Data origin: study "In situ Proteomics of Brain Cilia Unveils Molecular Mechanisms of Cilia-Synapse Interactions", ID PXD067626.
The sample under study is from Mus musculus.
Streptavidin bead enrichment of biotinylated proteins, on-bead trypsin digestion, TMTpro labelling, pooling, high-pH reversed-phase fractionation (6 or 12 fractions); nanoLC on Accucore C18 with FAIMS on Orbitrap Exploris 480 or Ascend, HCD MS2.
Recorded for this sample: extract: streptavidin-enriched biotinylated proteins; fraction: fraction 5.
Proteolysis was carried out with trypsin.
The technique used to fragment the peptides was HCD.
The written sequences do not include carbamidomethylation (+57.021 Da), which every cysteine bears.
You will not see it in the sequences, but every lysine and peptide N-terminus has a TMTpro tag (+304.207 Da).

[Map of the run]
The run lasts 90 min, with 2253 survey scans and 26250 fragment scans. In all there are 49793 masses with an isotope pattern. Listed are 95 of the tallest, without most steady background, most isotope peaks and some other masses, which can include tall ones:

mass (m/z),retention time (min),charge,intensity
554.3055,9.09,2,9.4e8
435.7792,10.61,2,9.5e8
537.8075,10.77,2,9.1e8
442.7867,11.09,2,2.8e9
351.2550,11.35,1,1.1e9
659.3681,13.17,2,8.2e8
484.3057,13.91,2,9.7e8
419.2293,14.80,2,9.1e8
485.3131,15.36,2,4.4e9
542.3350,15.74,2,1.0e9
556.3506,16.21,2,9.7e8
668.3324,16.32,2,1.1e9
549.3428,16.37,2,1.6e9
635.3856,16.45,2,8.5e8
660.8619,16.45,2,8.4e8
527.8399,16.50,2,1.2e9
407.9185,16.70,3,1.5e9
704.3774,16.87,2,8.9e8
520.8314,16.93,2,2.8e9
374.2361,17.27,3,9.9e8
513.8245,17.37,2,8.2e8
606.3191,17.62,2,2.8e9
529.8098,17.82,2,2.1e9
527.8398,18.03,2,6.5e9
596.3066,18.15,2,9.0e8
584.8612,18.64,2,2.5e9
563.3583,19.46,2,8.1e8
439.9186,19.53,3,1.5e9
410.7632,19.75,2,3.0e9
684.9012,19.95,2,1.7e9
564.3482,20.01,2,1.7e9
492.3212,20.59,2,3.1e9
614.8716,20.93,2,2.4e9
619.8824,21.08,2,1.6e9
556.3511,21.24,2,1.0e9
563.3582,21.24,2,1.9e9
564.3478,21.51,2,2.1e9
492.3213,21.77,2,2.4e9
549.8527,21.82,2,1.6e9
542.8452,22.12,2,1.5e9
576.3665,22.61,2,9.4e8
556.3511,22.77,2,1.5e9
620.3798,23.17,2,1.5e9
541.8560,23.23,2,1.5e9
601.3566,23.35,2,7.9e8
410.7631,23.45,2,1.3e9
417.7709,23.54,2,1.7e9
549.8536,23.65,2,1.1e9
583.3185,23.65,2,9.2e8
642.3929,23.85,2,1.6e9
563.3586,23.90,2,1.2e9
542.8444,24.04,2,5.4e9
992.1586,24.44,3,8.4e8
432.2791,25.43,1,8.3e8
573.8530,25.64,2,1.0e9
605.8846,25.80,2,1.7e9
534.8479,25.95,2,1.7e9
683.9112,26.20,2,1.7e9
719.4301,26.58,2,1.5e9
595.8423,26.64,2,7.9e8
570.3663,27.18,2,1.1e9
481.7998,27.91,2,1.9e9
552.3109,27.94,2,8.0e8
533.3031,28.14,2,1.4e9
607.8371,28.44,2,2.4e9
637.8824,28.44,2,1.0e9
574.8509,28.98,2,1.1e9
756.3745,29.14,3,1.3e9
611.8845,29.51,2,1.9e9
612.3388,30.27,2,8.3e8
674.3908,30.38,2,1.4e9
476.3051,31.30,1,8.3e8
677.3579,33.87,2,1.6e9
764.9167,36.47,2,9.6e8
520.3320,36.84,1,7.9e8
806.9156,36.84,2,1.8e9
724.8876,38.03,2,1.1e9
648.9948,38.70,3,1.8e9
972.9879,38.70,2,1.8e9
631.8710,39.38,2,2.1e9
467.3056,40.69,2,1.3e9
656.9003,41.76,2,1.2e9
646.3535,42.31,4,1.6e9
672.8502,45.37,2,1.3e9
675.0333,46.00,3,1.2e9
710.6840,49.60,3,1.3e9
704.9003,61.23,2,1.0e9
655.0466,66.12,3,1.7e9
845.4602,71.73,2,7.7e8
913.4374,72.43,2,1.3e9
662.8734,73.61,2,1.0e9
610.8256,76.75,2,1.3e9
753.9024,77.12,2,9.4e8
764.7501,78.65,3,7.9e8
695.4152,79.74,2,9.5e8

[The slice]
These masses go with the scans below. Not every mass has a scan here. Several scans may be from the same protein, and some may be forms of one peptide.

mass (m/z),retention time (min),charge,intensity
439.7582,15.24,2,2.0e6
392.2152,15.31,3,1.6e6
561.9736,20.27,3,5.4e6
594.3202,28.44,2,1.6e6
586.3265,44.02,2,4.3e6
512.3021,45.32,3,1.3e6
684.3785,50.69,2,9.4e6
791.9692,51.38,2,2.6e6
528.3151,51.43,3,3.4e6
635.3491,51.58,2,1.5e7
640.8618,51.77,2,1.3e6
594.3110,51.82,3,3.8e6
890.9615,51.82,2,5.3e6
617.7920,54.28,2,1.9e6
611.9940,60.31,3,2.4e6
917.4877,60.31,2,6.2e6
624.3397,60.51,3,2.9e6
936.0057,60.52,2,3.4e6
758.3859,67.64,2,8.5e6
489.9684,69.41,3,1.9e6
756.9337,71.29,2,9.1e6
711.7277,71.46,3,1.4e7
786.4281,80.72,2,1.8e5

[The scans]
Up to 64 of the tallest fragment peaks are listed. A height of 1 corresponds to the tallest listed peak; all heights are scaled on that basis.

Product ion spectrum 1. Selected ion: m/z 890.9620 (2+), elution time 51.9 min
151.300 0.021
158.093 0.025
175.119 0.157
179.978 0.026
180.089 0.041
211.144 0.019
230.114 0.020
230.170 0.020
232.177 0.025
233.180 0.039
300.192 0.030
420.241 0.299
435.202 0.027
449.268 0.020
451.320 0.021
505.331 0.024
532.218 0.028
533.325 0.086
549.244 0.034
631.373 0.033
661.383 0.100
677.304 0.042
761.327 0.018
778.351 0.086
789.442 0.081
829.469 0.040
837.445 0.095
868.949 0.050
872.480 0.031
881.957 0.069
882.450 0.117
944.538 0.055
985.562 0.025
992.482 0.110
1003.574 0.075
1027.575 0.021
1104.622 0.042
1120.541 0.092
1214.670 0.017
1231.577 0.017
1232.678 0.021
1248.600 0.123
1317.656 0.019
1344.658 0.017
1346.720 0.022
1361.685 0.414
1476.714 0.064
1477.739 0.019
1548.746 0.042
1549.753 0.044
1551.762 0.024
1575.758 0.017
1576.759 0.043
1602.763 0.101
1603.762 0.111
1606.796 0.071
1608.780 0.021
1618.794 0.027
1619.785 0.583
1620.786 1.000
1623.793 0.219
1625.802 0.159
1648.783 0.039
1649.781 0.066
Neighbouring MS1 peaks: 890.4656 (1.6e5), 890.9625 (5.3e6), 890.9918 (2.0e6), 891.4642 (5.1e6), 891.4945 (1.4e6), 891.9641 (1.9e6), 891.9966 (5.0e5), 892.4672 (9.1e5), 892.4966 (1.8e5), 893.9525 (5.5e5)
Interpreted peaks: 158.093 = y1-NH3; 175.119 = y1; 230.114 = int QT; 420.241 = b1; 435.202 = y3; 505.331 = a2; 532.218 = y4-NH3; 533.325 = b2; 549.244 = y4; 661.383 = b3; 677.304 = y5; 761.327 = y6-NH3; 778.351 = y6; 789.442 = b4; 872.480 = b5-H2O; 881.957 = parent-H2O++; 882.450 = parent-NH3++; 985.562 = b6-H2O; 992.482 = y8; 1003.574 = b6; 1104.622 = b7; 1120.541 = y9; 1214.670 = b8-H2O; 1231.577 = y10-NH3; 1232.678 = b8; 1248.600 = y10; 1344.658 = y11-NH3; 1346.720 = b9; 1361.685 = y11; 1606.796 = b11
Putative IDs:
1. DIQQTLTQNMER: 99%
Source protein: Exportin-5 (Xpo5, Q924C1)

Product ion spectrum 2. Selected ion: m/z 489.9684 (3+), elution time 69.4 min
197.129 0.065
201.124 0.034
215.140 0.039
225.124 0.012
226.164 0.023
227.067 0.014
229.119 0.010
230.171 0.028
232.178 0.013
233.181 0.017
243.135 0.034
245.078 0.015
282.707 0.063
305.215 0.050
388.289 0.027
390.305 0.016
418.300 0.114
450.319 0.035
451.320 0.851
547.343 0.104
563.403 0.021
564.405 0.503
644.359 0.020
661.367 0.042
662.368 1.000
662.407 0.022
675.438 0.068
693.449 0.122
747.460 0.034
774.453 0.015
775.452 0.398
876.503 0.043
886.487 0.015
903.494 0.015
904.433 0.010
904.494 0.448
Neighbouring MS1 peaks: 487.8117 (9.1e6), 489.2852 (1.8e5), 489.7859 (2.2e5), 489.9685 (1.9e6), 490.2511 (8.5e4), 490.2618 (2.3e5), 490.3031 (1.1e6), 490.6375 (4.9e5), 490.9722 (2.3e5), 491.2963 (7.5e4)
Interpreted peaks: 201.124 = int DL-CO; 215.140 = int LE-CO; 225.124 = int LE-H2O; 226.164 = y1++; 227.067 = int ED-H2O; 229.119 = int DL; 243.135 = int LE; 245.078 = int ED; 282.707 = y2++; 305.215 = whole tag; 390.305 = a1; 418.300 = b1; 451.320 = y1; 547.343 = b2; 564.405 = y2; 644.359 = b3-H2O; 662.368 = b3; 675.438 = y3-H2O; 693.449 = y3; 747.460 = a4; 775.452 = b4; 876.503 = a5; 886.487 = b5-H2O; 904.494 = b5
Putative IDs:
1. LEDLELK: 95%
Source protein: Serine/threonine-protein phosphatase 2A 56 kDa regulatory subunit epsilon isoform (Ppp2r5e, Q61151) (or a close relative)

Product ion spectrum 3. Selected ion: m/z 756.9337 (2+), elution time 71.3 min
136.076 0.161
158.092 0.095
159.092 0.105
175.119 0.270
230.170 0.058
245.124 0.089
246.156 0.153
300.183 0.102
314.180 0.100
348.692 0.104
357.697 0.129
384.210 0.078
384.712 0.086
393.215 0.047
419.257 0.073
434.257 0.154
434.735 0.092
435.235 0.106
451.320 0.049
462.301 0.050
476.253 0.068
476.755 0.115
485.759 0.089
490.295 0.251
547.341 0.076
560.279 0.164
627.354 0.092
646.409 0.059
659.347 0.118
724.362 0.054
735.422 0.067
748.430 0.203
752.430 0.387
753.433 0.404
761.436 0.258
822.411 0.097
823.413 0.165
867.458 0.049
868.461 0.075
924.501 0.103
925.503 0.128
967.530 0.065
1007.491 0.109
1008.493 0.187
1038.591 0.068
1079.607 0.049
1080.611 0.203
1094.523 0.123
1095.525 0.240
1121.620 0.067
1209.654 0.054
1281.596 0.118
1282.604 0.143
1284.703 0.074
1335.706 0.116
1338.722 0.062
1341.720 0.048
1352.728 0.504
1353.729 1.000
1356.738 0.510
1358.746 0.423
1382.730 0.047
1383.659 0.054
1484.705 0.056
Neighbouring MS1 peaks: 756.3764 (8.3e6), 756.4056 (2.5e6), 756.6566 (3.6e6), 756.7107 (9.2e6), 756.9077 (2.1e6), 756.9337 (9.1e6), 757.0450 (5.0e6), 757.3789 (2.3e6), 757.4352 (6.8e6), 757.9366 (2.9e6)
Interpreted peaks: 136.076 = immonium Y; 158.092 = y1-NH3; 175.119 = y1; 245.124 = y2-NH3; 434.257 = b1; 547.341 = b2; 646.409 = b3; 752.430 = y6; 761.436 = b4; 867.458 = y7; 924.501 = b5; 1079.607 = y9
Putative IDs:
1. ELVDYITISR: 99%
Source protein: Serine/threonine-protein phosphatase 2A 56 kDa regulatory subunit epsilon isoform (Ppp2r5e, Q61151)

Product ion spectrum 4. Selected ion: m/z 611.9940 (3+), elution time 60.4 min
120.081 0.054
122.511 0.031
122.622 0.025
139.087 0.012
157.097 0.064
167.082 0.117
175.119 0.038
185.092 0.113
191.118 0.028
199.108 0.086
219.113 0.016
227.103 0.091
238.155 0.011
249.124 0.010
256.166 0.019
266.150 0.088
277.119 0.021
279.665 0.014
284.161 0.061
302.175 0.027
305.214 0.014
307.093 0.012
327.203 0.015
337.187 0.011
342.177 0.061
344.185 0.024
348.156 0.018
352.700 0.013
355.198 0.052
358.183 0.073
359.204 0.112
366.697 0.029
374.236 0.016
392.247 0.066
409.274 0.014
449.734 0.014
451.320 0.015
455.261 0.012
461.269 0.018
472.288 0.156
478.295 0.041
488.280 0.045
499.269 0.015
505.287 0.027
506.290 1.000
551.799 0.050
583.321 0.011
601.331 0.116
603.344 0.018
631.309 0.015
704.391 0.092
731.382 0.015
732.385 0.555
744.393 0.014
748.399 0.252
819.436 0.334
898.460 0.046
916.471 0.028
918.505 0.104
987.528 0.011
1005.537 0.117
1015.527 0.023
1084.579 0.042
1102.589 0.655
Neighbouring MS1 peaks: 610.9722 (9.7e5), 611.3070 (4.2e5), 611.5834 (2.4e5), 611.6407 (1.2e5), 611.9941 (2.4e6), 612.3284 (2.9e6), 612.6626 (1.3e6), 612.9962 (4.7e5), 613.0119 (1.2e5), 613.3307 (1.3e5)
Interpreted peaks: 120.081 = immonium F; 157.097 = int PS-CO; 167.082 = int PS-H2O; 175.119 = y1; 185.092 = int PS; 191.118 = int AF-CO; 199.108 = int PE-CO; 219.113 = int AF; 227.103 = int PE; 249.124 = int FE-CO; 266.150 = int PSV-H2O; 277.119 = int FE; 284.161 = int PSV; 305.214 = whole tag; 342.177 = y3-NH3; 348.156 = int AFE; 355.198 = int PSVA; 359.204 = y3; 392.247 = b1; 455.261 = y4-NH3; 472.288 = y4; 478.295 = a2; 488.280 = b2-H2O; 506.290 = b2; 551.799 = y10++; 583.321 = y5-H2O; 601.331 = y5; 603.344 = b3; 631.309 = int PSVAFE; 704.391 = a4; 732.385 = b4; 748.399 = y6; 819.436 = y7; 898.460 = b6-H2O; 916.471 = b6; 918.505 = y8; 987.528 = y9-H2O; 1005.537 = y9; 1084.579 = y10-H2O; 1102.589 = y10
Putative IDs:
1. SNPEPSVAFELPSR: 99%
Source protein: Myelin-associated glycoprotein (Mag, P20917)

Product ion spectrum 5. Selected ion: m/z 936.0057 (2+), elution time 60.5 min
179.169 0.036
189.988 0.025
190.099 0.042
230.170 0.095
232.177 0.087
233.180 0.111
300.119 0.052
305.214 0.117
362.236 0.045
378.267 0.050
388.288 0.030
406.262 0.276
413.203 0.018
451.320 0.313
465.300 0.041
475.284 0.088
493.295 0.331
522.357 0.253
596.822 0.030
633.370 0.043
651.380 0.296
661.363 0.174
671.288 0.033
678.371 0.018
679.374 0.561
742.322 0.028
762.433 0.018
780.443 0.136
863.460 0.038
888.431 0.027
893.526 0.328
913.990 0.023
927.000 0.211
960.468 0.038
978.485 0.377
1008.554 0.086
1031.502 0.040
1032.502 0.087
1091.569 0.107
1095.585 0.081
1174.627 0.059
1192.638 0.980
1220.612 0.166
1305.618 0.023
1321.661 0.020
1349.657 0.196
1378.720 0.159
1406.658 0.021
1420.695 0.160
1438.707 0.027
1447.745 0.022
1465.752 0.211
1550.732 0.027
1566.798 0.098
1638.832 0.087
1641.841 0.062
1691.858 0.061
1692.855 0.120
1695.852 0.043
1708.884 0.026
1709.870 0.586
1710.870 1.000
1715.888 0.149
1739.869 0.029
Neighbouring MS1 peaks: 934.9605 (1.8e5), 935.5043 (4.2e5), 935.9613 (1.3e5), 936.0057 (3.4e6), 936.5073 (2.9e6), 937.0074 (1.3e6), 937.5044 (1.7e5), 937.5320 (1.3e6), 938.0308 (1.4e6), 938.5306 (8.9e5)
Interpreted peaks: 300.119 = int PSD; 305.214 = whole tag; 378.267 = a1; 406.262 = b1; 413.203 = int PSDL; 451.320 = y1; 465.300 = a2; 475.284 = b2-H2O; 493.295 = b2; 522.357 = y2; 596.822 = y8++; 651.380 = a3; 661.363 = b3-H2O; 671.288 = int PSDLEE; 679.374 = b3; 762.433 = y4-H2O; 780.443 = y4; 863.460 = b5; 893.526 = y5; 927.000 = parent-H2O++; 960.468 = b6-H2O; 978.485 = b6; 1008.554 = y6; 1091.569 = b7; 1095.585 = y7; 1174.627 = y8-H2O; 1192.638 = y8; 1220.612 = b8; 1321.661 = a9; 1349.657 = b9; 1378.720 = y9; 1420.695 = b10; 1447.745 = y10-H2O; 1465.752 = y10
Putative IDs:
1. TSWPSDLEEAK: 99%
Source protein: Exportin-5 (Xpo5, Q924C1)

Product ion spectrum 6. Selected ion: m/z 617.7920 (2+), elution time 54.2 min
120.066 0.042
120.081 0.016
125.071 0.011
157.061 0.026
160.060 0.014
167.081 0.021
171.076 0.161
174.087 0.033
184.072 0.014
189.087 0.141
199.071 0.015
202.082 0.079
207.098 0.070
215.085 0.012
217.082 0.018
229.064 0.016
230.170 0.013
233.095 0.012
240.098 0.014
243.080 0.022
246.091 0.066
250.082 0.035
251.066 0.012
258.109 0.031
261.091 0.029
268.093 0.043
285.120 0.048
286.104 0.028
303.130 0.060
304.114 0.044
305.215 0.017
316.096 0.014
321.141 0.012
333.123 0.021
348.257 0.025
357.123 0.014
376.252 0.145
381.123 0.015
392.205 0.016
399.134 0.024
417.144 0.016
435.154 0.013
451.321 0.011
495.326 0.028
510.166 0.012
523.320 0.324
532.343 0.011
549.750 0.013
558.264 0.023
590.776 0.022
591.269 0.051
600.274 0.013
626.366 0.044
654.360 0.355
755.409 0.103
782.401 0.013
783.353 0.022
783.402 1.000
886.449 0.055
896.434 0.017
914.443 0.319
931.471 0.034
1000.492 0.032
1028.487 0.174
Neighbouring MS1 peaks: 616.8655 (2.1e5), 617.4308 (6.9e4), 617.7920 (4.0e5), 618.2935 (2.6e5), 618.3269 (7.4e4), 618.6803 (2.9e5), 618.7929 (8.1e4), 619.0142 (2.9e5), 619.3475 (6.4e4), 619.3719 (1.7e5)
Interpreted peaks: 120.066 = y1; 120.081 = immonium F; 174.087 = int NS-CO; 184.072 = int NS-H2O; 189.087 = y2-H2O; 202.082 = int NS; 207.098 = y2; 233.095 = int ME-CO; 243.080 = int ME-H2O; 246.091 = int MN; 261.091 = int ME; 303.130 = y3-H2O; 304.114 = y3-NH3; 305.215 = whole tag; 321.141 = y3; 333.123 = int MNS; 348.257 = a1; 376.252 = b1; 435.154 = y4-NH3; 495.326 = a2; 523.320 = b2; 626.366 = a3; 654.360 = b3; 755.409 = a4; 783.402 = b4; 886.449 = a5; 896.434 = b5-H2O; 914.443 = b5; 1000.492 = a6; 1028.487 = b6
Putative IDs:
1. AFMEMNST: 99%
Source protein: Serine/threonine-protein phosphatase 2A 56 kDa regulatory subunit epsilon isoform (Ppp2r5e, Q61151)

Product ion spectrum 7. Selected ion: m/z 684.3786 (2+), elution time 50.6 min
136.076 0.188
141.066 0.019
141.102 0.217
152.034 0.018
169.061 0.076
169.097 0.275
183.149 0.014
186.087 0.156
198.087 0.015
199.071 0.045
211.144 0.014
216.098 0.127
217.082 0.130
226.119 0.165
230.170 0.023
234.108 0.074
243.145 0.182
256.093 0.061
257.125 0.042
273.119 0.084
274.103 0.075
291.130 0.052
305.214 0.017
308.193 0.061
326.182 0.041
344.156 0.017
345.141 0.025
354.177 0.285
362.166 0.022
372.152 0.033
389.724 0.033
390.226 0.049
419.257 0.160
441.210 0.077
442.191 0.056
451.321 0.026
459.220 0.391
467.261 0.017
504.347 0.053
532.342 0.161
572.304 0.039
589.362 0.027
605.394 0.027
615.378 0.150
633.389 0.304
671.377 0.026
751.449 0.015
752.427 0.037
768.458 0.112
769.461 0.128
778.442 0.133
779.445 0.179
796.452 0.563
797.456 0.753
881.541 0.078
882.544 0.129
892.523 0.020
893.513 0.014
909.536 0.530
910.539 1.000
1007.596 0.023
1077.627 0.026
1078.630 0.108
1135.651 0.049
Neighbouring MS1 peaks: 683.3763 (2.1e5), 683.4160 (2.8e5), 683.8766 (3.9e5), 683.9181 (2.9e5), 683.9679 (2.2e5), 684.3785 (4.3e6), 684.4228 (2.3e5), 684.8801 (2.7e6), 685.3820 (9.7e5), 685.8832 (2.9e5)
Interpreted peaks: 136.076 = immonium Y; 141.102 = int PA-CO; 169.097 = int PA; 183.149 = int LP-CO; 186.087 = int GQ; 211.144 = int LP; 216.098 = y2-H2O; 217.082 = y2-NH3; 226.119 = int PAG; 234.108 = y2; 257.125 = int AGQ; 273.119 = y3-H2O; 274.103 = y3-NH3; 291.130 = y3; 305.214 = whole tag; 344.156 = y4-H2O; 345.141 = y4-NH3; 354.177 = int PAGQ; 362.166 = y4; 419.257 = b1; 441.210 = y5-H2O; 442.191 = y5-NH3; 459.220 = y5; 504.347 = a2; 532.342 = b2; 572.304 = y6; 605.394 = a3; 615.378 = b3-H2O; 633.389 = b3; 768.458 = a4; 778.442 = b4-H2O; 796.452 = b4; 881.541 = a5; 909.536 = b5; 1077.627 = b7
Putative IDs:
1. NITYLPAGQS: 99%
Source protein: Prohibitin 1 (Phb1, P67778)

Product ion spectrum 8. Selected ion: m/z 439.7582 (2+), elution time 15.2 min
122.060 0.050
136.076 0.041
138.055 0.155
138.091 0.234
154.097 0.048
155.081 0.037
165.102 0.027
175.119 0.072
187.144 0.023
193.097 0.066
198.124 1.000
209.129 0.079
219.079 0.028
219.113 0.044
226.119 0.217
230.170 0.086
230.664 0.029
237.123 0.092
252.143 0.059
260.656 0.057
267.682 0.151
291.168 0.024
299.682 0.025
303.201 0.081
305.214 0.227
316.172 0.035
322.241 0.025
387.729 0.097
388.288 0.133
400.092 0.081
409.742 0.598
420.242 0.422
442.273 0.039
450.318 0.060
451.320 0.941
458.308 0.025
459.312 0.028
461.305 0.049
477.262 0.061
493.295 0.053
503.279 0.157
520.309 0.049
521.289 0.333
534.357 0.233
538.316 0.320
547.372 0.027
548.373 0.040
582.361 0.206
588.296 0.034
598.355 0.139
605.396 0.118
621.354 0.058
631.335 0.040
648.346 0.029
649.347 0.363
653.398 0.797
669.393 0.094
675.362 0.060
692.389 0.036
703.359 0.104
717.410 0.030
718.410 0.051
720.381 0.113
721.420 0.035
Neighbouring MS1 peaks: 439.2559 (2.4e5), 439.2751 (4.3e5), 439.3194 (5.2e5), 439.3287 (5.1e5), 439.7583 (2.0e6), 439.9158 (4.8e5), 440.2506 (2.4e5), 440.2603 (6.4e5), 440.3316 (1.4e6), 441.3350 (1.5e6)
Interpreted peaks: nothing assigned
Putative IDs: no peptide assigned

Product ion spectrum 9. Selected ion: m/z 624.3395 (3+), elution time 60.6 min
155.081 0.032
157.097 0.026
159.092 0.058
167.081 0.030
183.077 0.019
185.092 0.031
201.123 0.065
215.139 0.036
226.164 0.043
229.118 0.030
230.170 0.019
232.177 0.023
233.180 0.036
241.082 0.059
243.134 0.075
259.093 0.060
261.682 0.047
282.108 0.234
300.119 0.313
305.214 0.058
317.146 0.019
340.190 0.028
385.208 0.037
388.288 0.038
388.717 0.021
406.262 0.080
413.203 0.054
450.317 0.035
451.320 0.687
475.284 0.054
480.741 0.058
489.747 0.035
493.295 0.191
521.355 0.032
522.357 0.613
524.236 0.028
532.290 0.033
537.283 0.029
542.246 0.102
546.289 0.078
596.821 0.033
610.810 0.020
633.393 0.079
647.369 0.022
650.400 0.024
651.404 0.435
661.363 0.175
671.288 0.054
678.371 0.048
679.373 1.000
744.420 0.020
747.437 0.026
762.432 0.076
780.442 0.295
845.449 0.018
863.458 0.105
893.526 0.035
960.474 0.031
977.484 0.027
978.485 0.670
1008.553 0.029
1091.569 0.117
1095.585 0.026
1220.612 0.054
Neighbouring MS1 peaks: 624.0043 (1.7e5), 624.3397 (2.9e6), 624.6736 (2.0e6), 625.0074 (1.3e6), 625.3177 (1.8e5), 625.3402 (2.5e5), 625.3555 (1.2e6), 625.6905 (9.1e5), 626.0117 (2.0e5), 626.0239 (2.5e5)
The same neutral mass as scan 5, at another charge and at about the same time. Recurring here: scan 5's b8, y1, y2, y4, y5, y6, y7 and y8++.
Interpreted peaks: 157.097 = int PS-CO; 159.092 = immonium W; 167.081 = int PS-H2O; 185.092 = int PS; 201.123 = int DL-CO; 215.139 = int LE-CO; 226.164 = y1++; 229.118 = int DL; 241.082 = int EE-H2O; 243.134 = int LE; 259.093 = int EE; 261.682 = y2++; 282.108 = int PSD-H2O; 300.119 = int PSD; 305.214 = whole tag; 406.262 = b1; 413.203 = int PSDL; 451.320 = y1; 475.284 = b2-H2O; 493.295 = b2; 522.357 = y2; 542.246 = int PSDLE; 596.821 = y8++; 633.393 = y3-H2O; 651.404 = y3; 661.363 = b3-H2O; 671.288 = int PSDLEE; 679.373 = b3; 762.432 = y4-H2O; 780.442 = y4; 845.449 = b5-H2O; 863.458 = b5; 893.526 = y5; 960.474 = b6-H2O; 978.485 = b6; 1008.553 = y6; 1091.569 = b7; 1095.585 = y7; 1220.612 = b8
Putative IDs:
1. TSWPSDLEEAK: 99%
Source protein: Exportin-5 (Xpo5, Q924C1)

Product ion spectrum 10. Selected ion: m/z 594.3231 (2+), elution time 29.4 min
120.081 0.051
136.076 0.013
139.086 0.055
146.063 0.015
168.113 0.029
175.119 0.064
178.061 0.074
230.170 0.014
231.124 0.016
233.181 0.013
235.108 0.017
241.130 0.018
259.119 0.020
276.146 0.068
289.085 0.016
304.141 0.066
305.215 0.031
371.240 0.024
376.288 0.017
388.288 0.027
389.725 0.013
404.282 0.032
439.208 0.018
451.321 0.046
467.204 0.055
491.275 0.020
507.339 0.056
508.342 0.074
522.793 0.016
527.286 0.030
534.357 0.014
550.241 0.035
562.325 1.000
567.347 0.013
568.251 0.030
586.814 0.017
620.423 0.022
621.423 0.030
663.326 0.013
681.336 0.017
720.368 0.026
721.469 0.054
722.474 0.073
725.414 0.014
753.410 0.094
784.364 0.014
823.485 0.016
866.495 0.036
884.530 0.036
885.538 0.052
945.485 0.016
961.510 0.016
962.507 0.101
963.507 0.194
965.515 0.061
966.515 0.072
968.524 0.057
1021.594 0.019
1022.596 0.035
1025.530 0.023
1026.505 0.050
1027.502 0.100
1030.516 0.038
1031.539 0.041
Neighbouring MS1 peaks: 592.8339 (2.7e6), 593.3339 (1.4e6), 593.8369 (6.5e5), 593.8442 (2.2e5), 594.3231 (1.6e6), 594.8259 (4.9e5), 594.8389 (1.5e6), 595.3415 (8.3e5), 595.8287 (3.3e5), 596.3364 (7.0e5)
Interpreted peaks: 136.076 = immonium Y; 175.119 = y1; 305.215 = whole tag; 371.240 = y3-CH4SO; 376.288 = a1; 404.282 = b1; 562.325 = parent-CH4SO++; 567.347 = b2; 720.368 = y6-CH4SO; 725.414 = a4; 753.410 = b4; 784.364 = y6; 866.495 = b5
Putative IDs:
1. VYGELM(ox)R: 90%
Source protein: Formin-binding protein 1-like (Fnbp1l, Q8K012)

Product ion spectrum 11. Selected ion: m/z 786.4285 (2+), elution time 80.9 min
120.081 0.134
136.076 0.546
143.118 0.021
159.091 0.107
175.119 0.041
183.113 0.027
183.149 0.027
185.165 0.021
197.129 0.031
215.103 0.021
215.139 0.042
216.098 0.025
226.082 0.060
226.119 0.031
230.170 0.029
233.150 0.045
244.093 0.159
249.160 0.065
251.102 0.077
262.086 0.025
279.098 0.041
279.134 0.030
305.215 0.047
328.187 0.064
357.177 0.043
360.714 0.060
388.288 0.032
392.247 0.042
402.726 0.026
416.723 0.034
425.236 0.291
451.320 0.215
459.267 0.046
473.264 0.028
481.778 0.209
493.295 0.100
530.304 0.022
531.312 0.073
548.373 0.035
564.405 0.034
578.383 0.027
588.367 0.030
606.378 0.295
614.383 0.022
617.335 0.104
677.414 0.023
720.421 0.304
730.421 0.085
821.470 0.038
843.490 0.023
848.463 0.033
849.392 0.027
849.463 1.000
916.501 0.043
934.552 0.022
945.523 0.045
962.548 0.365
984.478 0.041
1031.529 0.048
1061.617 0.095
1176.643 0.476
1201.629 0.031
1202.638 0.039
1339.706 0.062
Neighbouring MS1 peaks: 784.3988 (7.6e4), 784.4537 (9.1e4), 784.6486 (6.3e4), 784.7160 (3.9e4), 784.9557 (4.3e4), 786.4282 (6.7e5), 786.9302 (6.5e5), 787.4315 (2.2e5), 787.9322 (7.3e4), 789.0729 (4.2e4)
Interpreted peaks: 136.076 = immonium Y; 215.103 = int VD; 215.139 = y2-H2O; 216.098 = int NE-CO; 226.082 = int NE-H2O; 233.150 = y2; 244.093 = int NE; 251.102 = int DY-CO; 279.098 = int DY; 305.215 = whole tag; 328.187 = int LVD; 357.177 = int LNE; 392.247 = b1; 493.295 = b2; 578.383 = a3; 588.367 = b3-H2O; 606.378 = b3; 720.421 = b4; 821.470 = a5; 849.463 = b5; 934.552 = a6; 945.523 = b6-NH3; 962.548 = b6; 1061.617 = b7; 1176.643 = b8; 1339.706 = b9
Putative IDs:
1. STLNELVDYIT: 99%
Source protein: Serine/threonine-protein phosphatase 2A 56 kDa regulatory subunit epsilon isoform (Ppp2r5e, Q61151)

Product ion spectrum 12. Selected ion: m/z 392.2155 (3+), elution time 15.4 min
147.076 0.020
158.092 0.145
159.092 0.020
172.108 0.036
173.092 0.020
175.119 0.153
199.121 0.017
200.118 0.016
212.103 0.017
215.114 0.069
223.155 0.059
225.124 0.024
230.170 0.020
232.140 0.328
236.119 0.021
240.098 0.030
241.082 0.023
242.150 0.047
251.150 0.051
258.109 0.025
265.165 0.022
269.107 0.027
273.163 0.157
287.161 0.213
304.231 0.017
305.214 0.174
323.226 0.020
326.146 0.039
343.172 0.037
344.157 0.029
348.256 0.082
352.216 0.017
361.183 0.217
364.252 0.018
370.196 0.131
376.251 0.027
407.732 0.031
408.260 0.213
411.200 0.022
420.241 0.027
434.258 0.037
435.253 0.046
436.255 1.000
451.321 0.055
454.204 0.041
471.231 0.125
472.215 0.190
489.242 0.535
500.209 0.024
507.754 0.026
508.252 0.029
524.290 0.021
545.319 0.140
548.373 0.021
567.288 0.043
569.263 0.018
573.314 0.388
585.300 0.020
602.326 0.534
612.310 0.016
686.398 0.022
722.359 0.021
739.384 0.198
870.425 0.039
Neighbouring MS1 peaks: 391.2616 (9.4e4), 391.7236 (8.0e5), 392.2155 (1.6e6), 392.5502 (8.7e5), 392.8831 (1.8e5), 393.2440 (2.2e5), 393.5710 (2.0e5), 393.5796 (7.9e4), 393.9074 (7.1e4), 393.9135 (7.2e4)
Interpreted peaks: 158.092 = y1-NH3; 175.119 = y1; 215.114 = y2-NH3; 223.155 = int HL-CO; 232.140 = y2; 236.119 = y4-H2O++; 240.098 = int QE-H2O; 242.150 = int LQ; 251.150 = int HL; 258.109 = int QE; 287.161 = b2++; 305.214 = whole tag; 343.172 = y3-H2O; 344.157 = y3-NH3; 361.183 = y3; 370.196 = y6++; 407.732 = b4++; 408.260 = a1; 436.255 = b1; 471.231 = y4-H2O; 472.215 = y4-NH3; 489.242 = y4; 508.252 = int HLQE; 545.319 = a2; 573.314 = b2; 585.300 = y5-NH3; 602.326 = y5; 686.398 = b3; 722.359 = y6-NH3; 739.384 = y6
Putative IDs:
1. MHLQEGR: 99%
Source protein: Formin-binding protein 1-like (Fnbp1l, Q8K012)

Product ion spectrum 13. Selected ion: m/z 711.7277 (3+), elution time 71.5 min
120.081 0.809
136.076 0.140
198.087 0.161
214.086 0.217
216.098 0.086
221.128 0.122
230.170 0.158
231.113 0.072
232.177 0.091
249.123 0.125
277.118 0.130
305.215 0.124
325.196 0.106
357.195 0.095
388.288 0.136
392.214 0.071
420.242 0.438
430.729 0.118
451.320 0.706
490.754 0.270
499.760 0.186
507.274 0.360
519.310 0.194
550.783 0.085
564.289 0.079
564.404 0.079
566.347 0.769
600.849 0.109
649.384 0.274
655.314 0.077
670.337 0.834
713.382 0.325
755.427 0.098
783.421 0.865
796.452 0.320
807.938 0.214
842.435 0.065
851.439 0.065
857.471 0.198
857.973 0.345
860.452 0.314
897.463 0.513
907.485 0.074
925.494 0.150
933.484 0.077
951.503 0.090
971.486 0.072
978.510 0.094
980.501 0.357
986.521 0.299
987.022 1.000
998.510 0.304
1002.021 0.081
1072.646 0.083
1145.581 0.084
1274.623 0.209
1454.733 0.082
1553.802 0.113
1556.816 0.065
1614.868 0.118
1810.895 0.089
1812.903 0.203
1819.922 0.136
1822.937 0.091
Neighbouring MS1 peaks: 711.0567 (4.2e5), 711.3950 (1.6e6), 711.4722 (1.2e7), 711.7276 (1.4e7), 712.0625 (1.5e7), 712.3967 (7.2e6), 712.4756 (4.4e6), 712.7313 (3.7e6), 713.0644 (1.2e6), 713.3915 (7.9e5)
Interpreted peaks: 120.081 = immonium F; 305.215 = whole tag; 420.242 = b1; 451.320 = y1; 519.310 = b2; 564.404 = y2; 600.849 = y7++; 807.938 = y11++; 857.471 = y12++; 857.973 = y12++ M+1; 933.484 = b6; 1614.868 = y11
Putative IDs:
1. DVPTSEQPELFLK and a sodium ion in place of a proton (+21.982 Da), position not fixed by the fragments: 90%
Source protein: Serine/threonine-protein phosphatase 2A 56 kDa regulatory subunit epsilon isoform (Ppp2r5e, Q61151)

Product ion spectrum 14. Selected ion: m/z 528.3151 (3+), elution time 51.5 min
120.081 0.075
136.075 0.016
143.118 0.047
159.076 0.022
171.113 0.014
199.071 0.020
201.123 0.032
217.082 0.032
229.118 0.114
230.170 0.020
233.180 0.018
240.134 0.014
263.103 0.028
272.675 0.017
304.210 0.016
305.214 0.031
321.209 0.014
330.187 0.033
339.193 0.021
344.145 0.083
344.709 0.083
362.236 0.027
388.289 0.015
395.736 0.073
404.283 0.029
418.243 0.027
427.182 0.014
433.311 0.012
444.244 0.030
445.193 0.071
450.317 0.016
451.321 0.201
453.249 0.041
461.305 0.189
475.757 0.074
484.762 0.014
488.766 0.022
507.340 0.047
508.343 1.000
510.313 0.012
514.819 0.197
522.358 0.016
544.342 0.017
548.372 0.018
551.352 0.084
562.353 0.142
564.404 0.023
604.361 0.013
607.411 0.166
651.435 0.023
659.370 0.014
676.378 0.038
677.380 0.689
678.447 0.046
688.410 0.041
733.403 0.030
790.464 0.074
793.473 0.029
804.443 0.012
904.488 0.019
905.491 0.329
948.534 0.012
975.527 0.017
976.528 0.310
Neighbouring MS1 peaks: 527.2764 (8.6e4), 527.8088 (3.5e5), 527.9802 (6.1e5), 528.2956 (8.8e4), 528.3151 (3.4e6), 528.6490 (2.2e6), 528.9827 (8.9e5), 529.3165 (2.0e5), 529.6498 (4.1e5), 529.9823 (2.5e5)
Interpreted peaks: 143.118 = int AV-CO; 171.113 = int AV; 199.071 = int TD-H2O; 201.123 = int VT; 217.082 = int TD; 229.118 = int DL; 304.210 = y3++; 305.214 = whole tag; 344.145 = int DLD; 362.236 = b1; 433.311 = a2; 445.193 = int TDLD; 451.321 = y1; 461.305 = b2; 508.343 = y2; 544.342 = b3-H2O; 562.353 = b3; 607.411 = y3; 659.370 = b4-H2O; 677.380 = b4; 678.447 = y4; 790.464 = b5; 793.473 = y5; 905.491 = b6; 948.534 = a7; 976.528 = b7
Putative IDs:
1. GVTDLDAVGK: 99%
Source protein: Carboxyl-terminal PDZ ligand of neuronal nitric oxide synthase protein (Nos1ap, Q9D3A8)

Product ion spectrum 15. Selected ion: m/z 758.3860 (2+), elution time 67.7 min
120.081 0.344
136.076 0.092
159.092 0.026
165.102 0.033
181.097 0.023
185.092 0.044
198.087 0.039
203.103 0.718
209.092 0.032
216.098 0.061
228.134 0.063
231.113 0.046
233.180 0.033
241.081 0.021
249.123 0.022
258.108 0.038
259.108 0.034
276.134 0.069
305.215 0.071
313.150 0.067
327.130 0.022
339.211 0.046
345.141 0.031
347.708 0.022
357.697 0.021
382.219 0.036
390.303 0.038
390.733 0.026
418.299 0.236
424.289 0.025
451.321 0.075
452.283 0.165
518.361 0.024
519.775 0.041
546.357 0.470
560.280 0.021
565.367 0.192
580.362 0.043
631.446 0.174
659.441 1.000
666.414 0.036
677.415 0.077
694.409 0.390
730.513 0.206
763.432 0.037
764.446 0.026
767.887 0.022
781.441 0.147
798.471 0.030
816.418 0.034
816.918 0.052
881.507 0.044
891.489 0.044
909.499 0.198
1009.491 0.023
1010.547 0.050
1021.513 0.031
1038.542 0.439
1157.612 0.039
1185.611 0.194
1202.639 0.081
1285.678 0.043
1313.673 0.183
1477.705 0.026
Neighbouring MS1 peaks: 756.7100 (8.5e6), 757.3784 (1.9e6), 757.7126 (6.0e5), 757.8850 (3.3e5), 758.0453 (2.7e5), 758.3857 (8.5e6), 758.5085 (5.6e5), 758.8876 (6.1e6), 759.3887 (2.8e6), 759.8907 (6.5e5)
Interpreted peaks: 120.081 = immonium F; 185.092 = y2-H2O; 198.087 = int SQ-H2O; 203.103 = y2; 216.098 = int SQ; 258.108 = int QE; 276.134 = int FQ; 305.215 = whole tag; 313.150 = y3-H2O; 327.130 = int ESQ-H2O; 345.141 = int ESQ; 424.289 = a1; 452.283 = b1; 565.367 = b2; 666.414 = a3; 694.409 = b3; 763.432 = b4-H2O; 781.441 = b4; 881.507 = a5; 891.489 = b5-H2O; 909.499 = b5; 1010.547 = a6; 1021.513 = b6-NH3; 1038.542 = b6; 1157.612 = a7; 1185.611 = b7; 1285.678 = a8; 1313.673 = b8
Putative IDs:
1. FLESQEFQPS: 99%
Source protein: Serine/threonine-protein phosphatase 2A 56 kDa regulatory subunit epsilon isoform (Ppp2r5e, Q61151)

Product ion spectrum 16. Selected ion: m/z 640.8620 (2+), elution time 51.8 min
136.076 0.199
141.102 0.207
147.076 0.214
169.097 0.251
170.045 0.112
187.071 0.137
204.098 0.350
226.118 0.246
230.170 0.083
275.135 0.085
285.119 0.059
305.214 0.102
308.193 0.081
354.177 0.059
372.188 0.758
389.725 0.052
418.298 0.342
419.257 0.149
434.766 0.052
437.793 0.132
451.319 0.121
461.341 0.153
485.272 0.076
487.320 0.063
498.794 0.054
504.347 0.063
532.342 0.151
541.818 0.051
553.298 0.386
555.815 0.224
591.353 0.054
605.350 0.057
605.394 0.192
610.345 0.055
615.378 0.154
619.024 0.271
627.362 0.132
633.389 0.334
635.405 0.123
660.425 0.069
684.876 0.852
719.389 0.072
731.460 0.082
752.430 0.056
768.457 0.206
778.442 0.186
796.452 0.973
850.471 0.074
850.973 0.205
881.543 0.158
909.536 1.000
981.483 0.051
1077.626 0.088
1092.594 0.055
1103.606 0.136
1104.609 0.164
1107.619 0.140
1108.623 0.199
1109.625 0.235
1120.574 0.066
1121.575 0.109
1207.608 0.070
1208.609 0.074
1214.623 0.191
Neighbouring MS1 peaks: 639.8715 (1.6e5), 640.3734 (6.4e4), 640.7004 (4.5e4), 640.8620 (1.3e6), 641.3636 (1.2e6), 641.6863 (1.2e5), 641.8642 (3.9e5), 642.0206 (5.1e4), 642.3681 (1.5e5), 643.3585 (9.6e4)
Compared with scan 7, the neutral mass is about 87.03 Da lighter. Recurring here: that scan's b1, b2, b3, b4, b5 and b7. Moved by the same mass: that scan's y2 to 147.076 (y1 here), y3 to 204.098 (y2 here), y4 to 275.135 (y3 here), y5 to 372.188 (y4 here), y6 to 485.272 (y5 here).
Interpreted peaks: 136.076 = immonium Y; 141.102 = int PA-CO; 147.076 = y1; 169.097 = int PA; 187.071 = y2-NH3; 204.098 = y2; 226.118 = int PAG; 275.135 = y3; 305.214 = whole tag; 354.177 = y4-H2O; 372.188 = y4; 419.257 = b1; 485.272 = y5; 504.347 = a2; 532.342 = b2; 605.394 = a3; 615.378 = b3-H2O; 633.389 = b3; 768.457 = a4; 778.442 = b4-H2O; 796.452 = b4; 881.543 = a5; 909.536 = b5; 1077.626 = b7
Putative IDs:
1. NITYLPAGQ: 99%
Source protein: Prohibitin 1 (Phb1, P67778)

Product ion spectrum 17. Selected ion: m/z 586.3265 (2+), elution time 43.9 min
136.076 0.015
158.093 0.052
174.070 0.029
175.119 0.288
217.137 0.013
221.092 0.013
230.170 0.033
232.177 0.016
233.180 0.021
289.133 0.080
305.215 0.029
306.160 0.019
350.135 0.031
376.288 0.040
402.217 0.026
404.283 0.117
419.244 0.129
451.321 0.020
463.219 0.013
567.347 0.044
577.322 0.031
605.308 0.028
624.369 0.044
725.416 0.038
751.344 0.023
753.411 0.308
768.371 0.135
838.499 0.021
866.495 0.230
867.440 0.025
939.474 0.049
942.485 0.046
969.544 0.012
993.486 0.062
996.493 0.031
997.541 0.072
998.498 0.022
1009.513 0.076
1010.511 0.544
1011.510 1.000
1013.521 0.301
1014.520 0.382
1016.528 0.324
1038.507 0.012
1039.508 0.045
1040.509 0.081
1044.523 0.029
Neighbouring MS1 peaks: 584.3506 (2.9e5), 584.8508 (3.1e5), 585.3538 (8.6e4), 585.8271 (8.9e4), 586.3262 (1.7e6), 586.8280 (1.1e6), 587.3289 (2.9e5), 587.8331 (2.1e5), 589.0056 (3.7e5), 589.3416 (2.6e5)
Against scan 10, the neutral mass is about 15.99 Da lighter. Shared peaks include that scan's b1, b2, b4, b5 and y1. Shifted by that mass: scan 10's y6 to 768.371.
Interpreted peaks: 136.076 = immonium Y; 158.093 = y1-NH3; 175.119 = y1; 289.133 = y2-NH3; 305.215 = whole tag; 306.160 = y2; 350.135 = int YGE; 376.288 = a1; 402.217 = y3-NH3; 404.283 = b1; 419.244 = y3; 463.219 = int YGEL; 567.347 = b2; 577.322 = parent-H2O++; 605.308 = y5; 624.369 = b3; 725.416 = a4; 751.344 = y6-NH3; 753.411 = b4; 768.371 = y6; 838.499 = a5; 866.495 = b5; 969.544 = a6; 997.541 = b6
Putative IDs:
1. VYGELMR: 99%
Source protein: Formin-binding protein 1-like (Fnbp1l, Q8K012)

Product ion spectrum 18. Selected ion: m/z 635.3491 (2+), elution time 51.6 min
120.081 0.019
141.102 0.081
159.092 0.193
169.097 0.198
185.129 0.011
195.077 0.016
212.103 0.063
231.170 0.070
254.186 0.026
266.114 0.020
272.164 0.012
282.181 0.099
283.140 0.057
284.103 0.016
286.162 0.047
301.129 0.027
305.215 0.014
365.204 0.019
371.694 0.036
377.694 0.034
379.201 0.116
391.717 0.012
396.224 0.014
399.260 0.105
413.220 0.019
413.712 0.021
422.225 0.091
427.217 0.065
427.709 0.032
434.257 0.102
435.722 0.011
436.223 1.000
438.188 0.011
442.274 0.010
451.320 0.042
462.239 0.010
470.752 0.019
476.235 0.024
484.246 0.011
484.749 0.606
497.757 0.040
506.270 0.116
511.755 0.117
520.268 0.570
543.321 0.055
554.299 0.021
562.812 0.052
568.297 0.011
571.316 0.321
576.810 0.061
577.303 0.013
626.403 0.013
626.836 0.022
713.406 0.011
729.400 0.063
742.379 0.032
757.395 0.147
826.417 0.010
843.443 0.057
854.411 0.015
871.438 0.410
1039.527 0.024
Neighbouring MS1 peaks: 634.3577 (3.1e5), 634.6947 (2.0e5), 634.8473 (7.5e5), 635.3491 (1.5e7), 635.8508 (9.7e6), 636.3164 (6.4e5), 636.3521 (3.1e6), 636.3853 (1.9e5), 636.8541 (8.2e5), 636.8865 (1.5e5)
Interpreted peaks: 141.102 = int PA-CO; 159.092 = immonium W; 169.097 = int PA; 185.129 = int AI; 212.103 = int NP; 231.170 = y2; 282.181 = int PAI; 283.140 = int NPA; 301.129 = int WN; 305.215 = whole tag; 396.224 = int NPAI; 399.260 = y4; 427.217 = b4-H2O++; 427.709 = b4-NH3++; 434.257 = b1; 436.223 = b4++; 438.188 = int HWN; 476.235 = b5-NH3++; 484.749 = b5++; 511.755 = b6-NH3++; 520.268 = b6++; 543.321 = a2; 568.297 = b7-NH3++; 571.316 = b2; 576.810 = b7++; 626.836 = parent-NH3++; 729.400 = a3; 757.395 = b3; 843.443 = a4; 854.411 = b4-NH3; 871.438 = b4; 1039.527 = b6
Putative IDs:
1. EHWNPAIV: 99%
Source protein: Serine/threonine-protein phosphatase 2A 56 kDa regulatory subunit epsilon isoform (Ppp2r5e, Q61151)

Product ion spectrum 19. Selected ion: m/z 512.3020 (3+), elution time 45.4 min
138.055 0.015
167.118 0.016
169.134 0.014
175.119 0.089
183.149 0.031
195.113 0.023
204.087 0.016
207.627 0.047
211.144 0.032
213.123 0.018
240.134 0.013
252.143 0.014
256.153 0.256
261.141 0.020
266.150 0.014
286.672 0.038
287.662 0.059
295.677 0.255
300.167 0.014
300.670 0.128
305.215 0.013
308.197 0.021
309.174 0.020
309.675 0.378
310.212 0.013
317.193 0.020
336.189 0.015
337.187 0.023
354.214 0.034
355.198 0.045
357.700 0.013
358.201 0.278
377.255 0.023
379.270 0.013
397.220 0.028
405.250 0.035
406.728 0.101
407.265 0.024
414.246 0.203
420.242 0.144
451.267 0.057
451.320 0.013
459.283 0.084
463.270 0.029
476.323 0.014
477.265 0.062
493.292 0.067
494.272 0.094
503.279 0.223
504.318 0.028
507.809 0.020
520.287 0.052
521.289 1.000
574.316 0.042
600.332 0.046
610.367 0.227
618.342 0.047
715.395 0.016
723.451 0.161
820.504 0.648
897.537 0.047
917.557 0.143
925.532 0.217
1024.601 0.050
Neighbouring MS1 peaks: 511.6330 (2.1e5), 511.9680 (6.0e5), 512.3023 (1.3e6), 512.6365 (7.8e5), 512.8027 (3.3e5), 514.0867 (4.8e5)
Interpreted peaks: 167.118 = int PP-CO; 175.119 = y1; 183.149 = int PL-CO; 195.113 = int PP; 207.627 = y4++; 211.144 = int PL; 240.134 = int PAA; 256.153 = y5++; 266.150 = int PPA; 300.167 = y3-NH3; 305.215 = whole tag; 308.197 = int PPL; 310.212 = int PLV; 317.193 = y3; 337.187 = int PPAA; 397.220 = y4-NH3; 405.250 = int PPPL; 407.265 = int PPLV; 414.246 = y4; 420.242 = b1; 459.283 = y9++; 493.292 = a2; 494.272 = y5-NH3; 503.279 = b2-H2O; 504.318 = int PPPLV; 507.809 = y10++; 521.289 = b2; 600.332 = b3-H2O; 610.367 = y6; 618.342 = b3; 715.395 = b4; 723.451 = y7; 820.504 = y8; 897.537 = a6; 917.557 = y9; 925.532 = b6; 1024.601 = b7
Putative IDs:
1. DTPPPLVPPAAR: 99%
Source protein: Methylosome protein WDR77 (Wdr77, Q99J09)

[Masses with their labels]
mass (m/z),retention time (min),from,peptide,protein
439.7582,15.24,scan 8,unknown,-
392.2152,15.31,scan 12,MHLQEGR,Fnbp1l
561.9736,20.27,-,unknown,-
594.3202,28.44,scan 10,VYGELM(ox)R,Fnbp1l
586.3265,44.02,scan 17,VYGELMR,Fnbp1l
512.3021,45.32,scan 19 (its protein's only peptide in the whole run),DTPPPLVPPAAR,Wdr77 (rests on one peptide)
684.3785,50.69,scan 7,NITYLPAGQS,Phb1
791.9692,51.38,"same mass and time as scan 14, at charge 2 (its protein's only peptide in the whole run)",GVTDLDAVGK,Nos1ap (rests on one peptide)
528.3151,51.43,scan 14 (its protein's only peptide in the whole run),GVTDLDAVGK,Nos1ap (rests on one peptide)
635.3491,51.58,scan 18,EHWNPAIV,Ppp2r5e
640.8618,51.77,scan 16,NITYLPAGQ,Phb1
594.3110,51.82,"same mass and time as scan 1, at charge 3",DIQQTLTQNMER,Xpo5
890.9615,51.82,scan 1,DIQQTLTQNMER,Xpo5
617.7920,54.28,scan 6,AFMEMNST,Ppp2r5e
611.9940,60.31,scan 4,SNPEPSVAFELPSR,Mag
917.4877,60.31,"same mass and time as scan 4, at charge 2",SNPEPSVAFELPSR,Mag
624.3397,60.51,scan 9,TSWPSDLEEAK,Xpo5
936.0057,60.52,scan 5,TSWPSDLEEAK,Xpo5
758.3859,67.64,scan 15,FLESQEFQPS,Ppp2r5e
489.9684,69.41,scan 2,LEDLELK,Ppp2r5e (or a close relative)
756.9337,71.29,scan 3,ELVDYITISR,Ppp2r5e
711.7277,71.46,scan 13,DVPTSEQPELFLK with a sodium ion in place of a proton (+21.982 Da); the site is not settled,Ppp2r5e
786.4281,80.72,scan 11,STLNELVDYIT,Ppp2r5e

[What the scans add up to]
- Scans 1, 5 and 9: 2 peptides of Exportin-5 (Xpo5, Q924C1). These scans cover residues 177-188 and 735-745 of its 1204 residues.
- Scans 2, 3, 6, 11, 13, 15 and 18: 7 peptides of Serine/threonine-protein phosphatase 2A 56 kDa regulatory subunit epsilon isoform (Ppp2r5e, Q61151). These scans cover residues 53-65, 91-104, 161-170, 397-404, 413-420 and 450-456 of its 467 residues. 1 of the peptides could also come from a close relative.
- Scans 7 and 16: 2 peptides of Prohibitin 1 (Phb1, P67778). These scans cover residues 256-265 of its 272 residues.
- Scans 10, 12 and 17: 2 peptides of Formin-binding protein 1-like (Fnbp1l, Q8K012). These scans cover residues 97-103 and 114-120 of its 605 residues.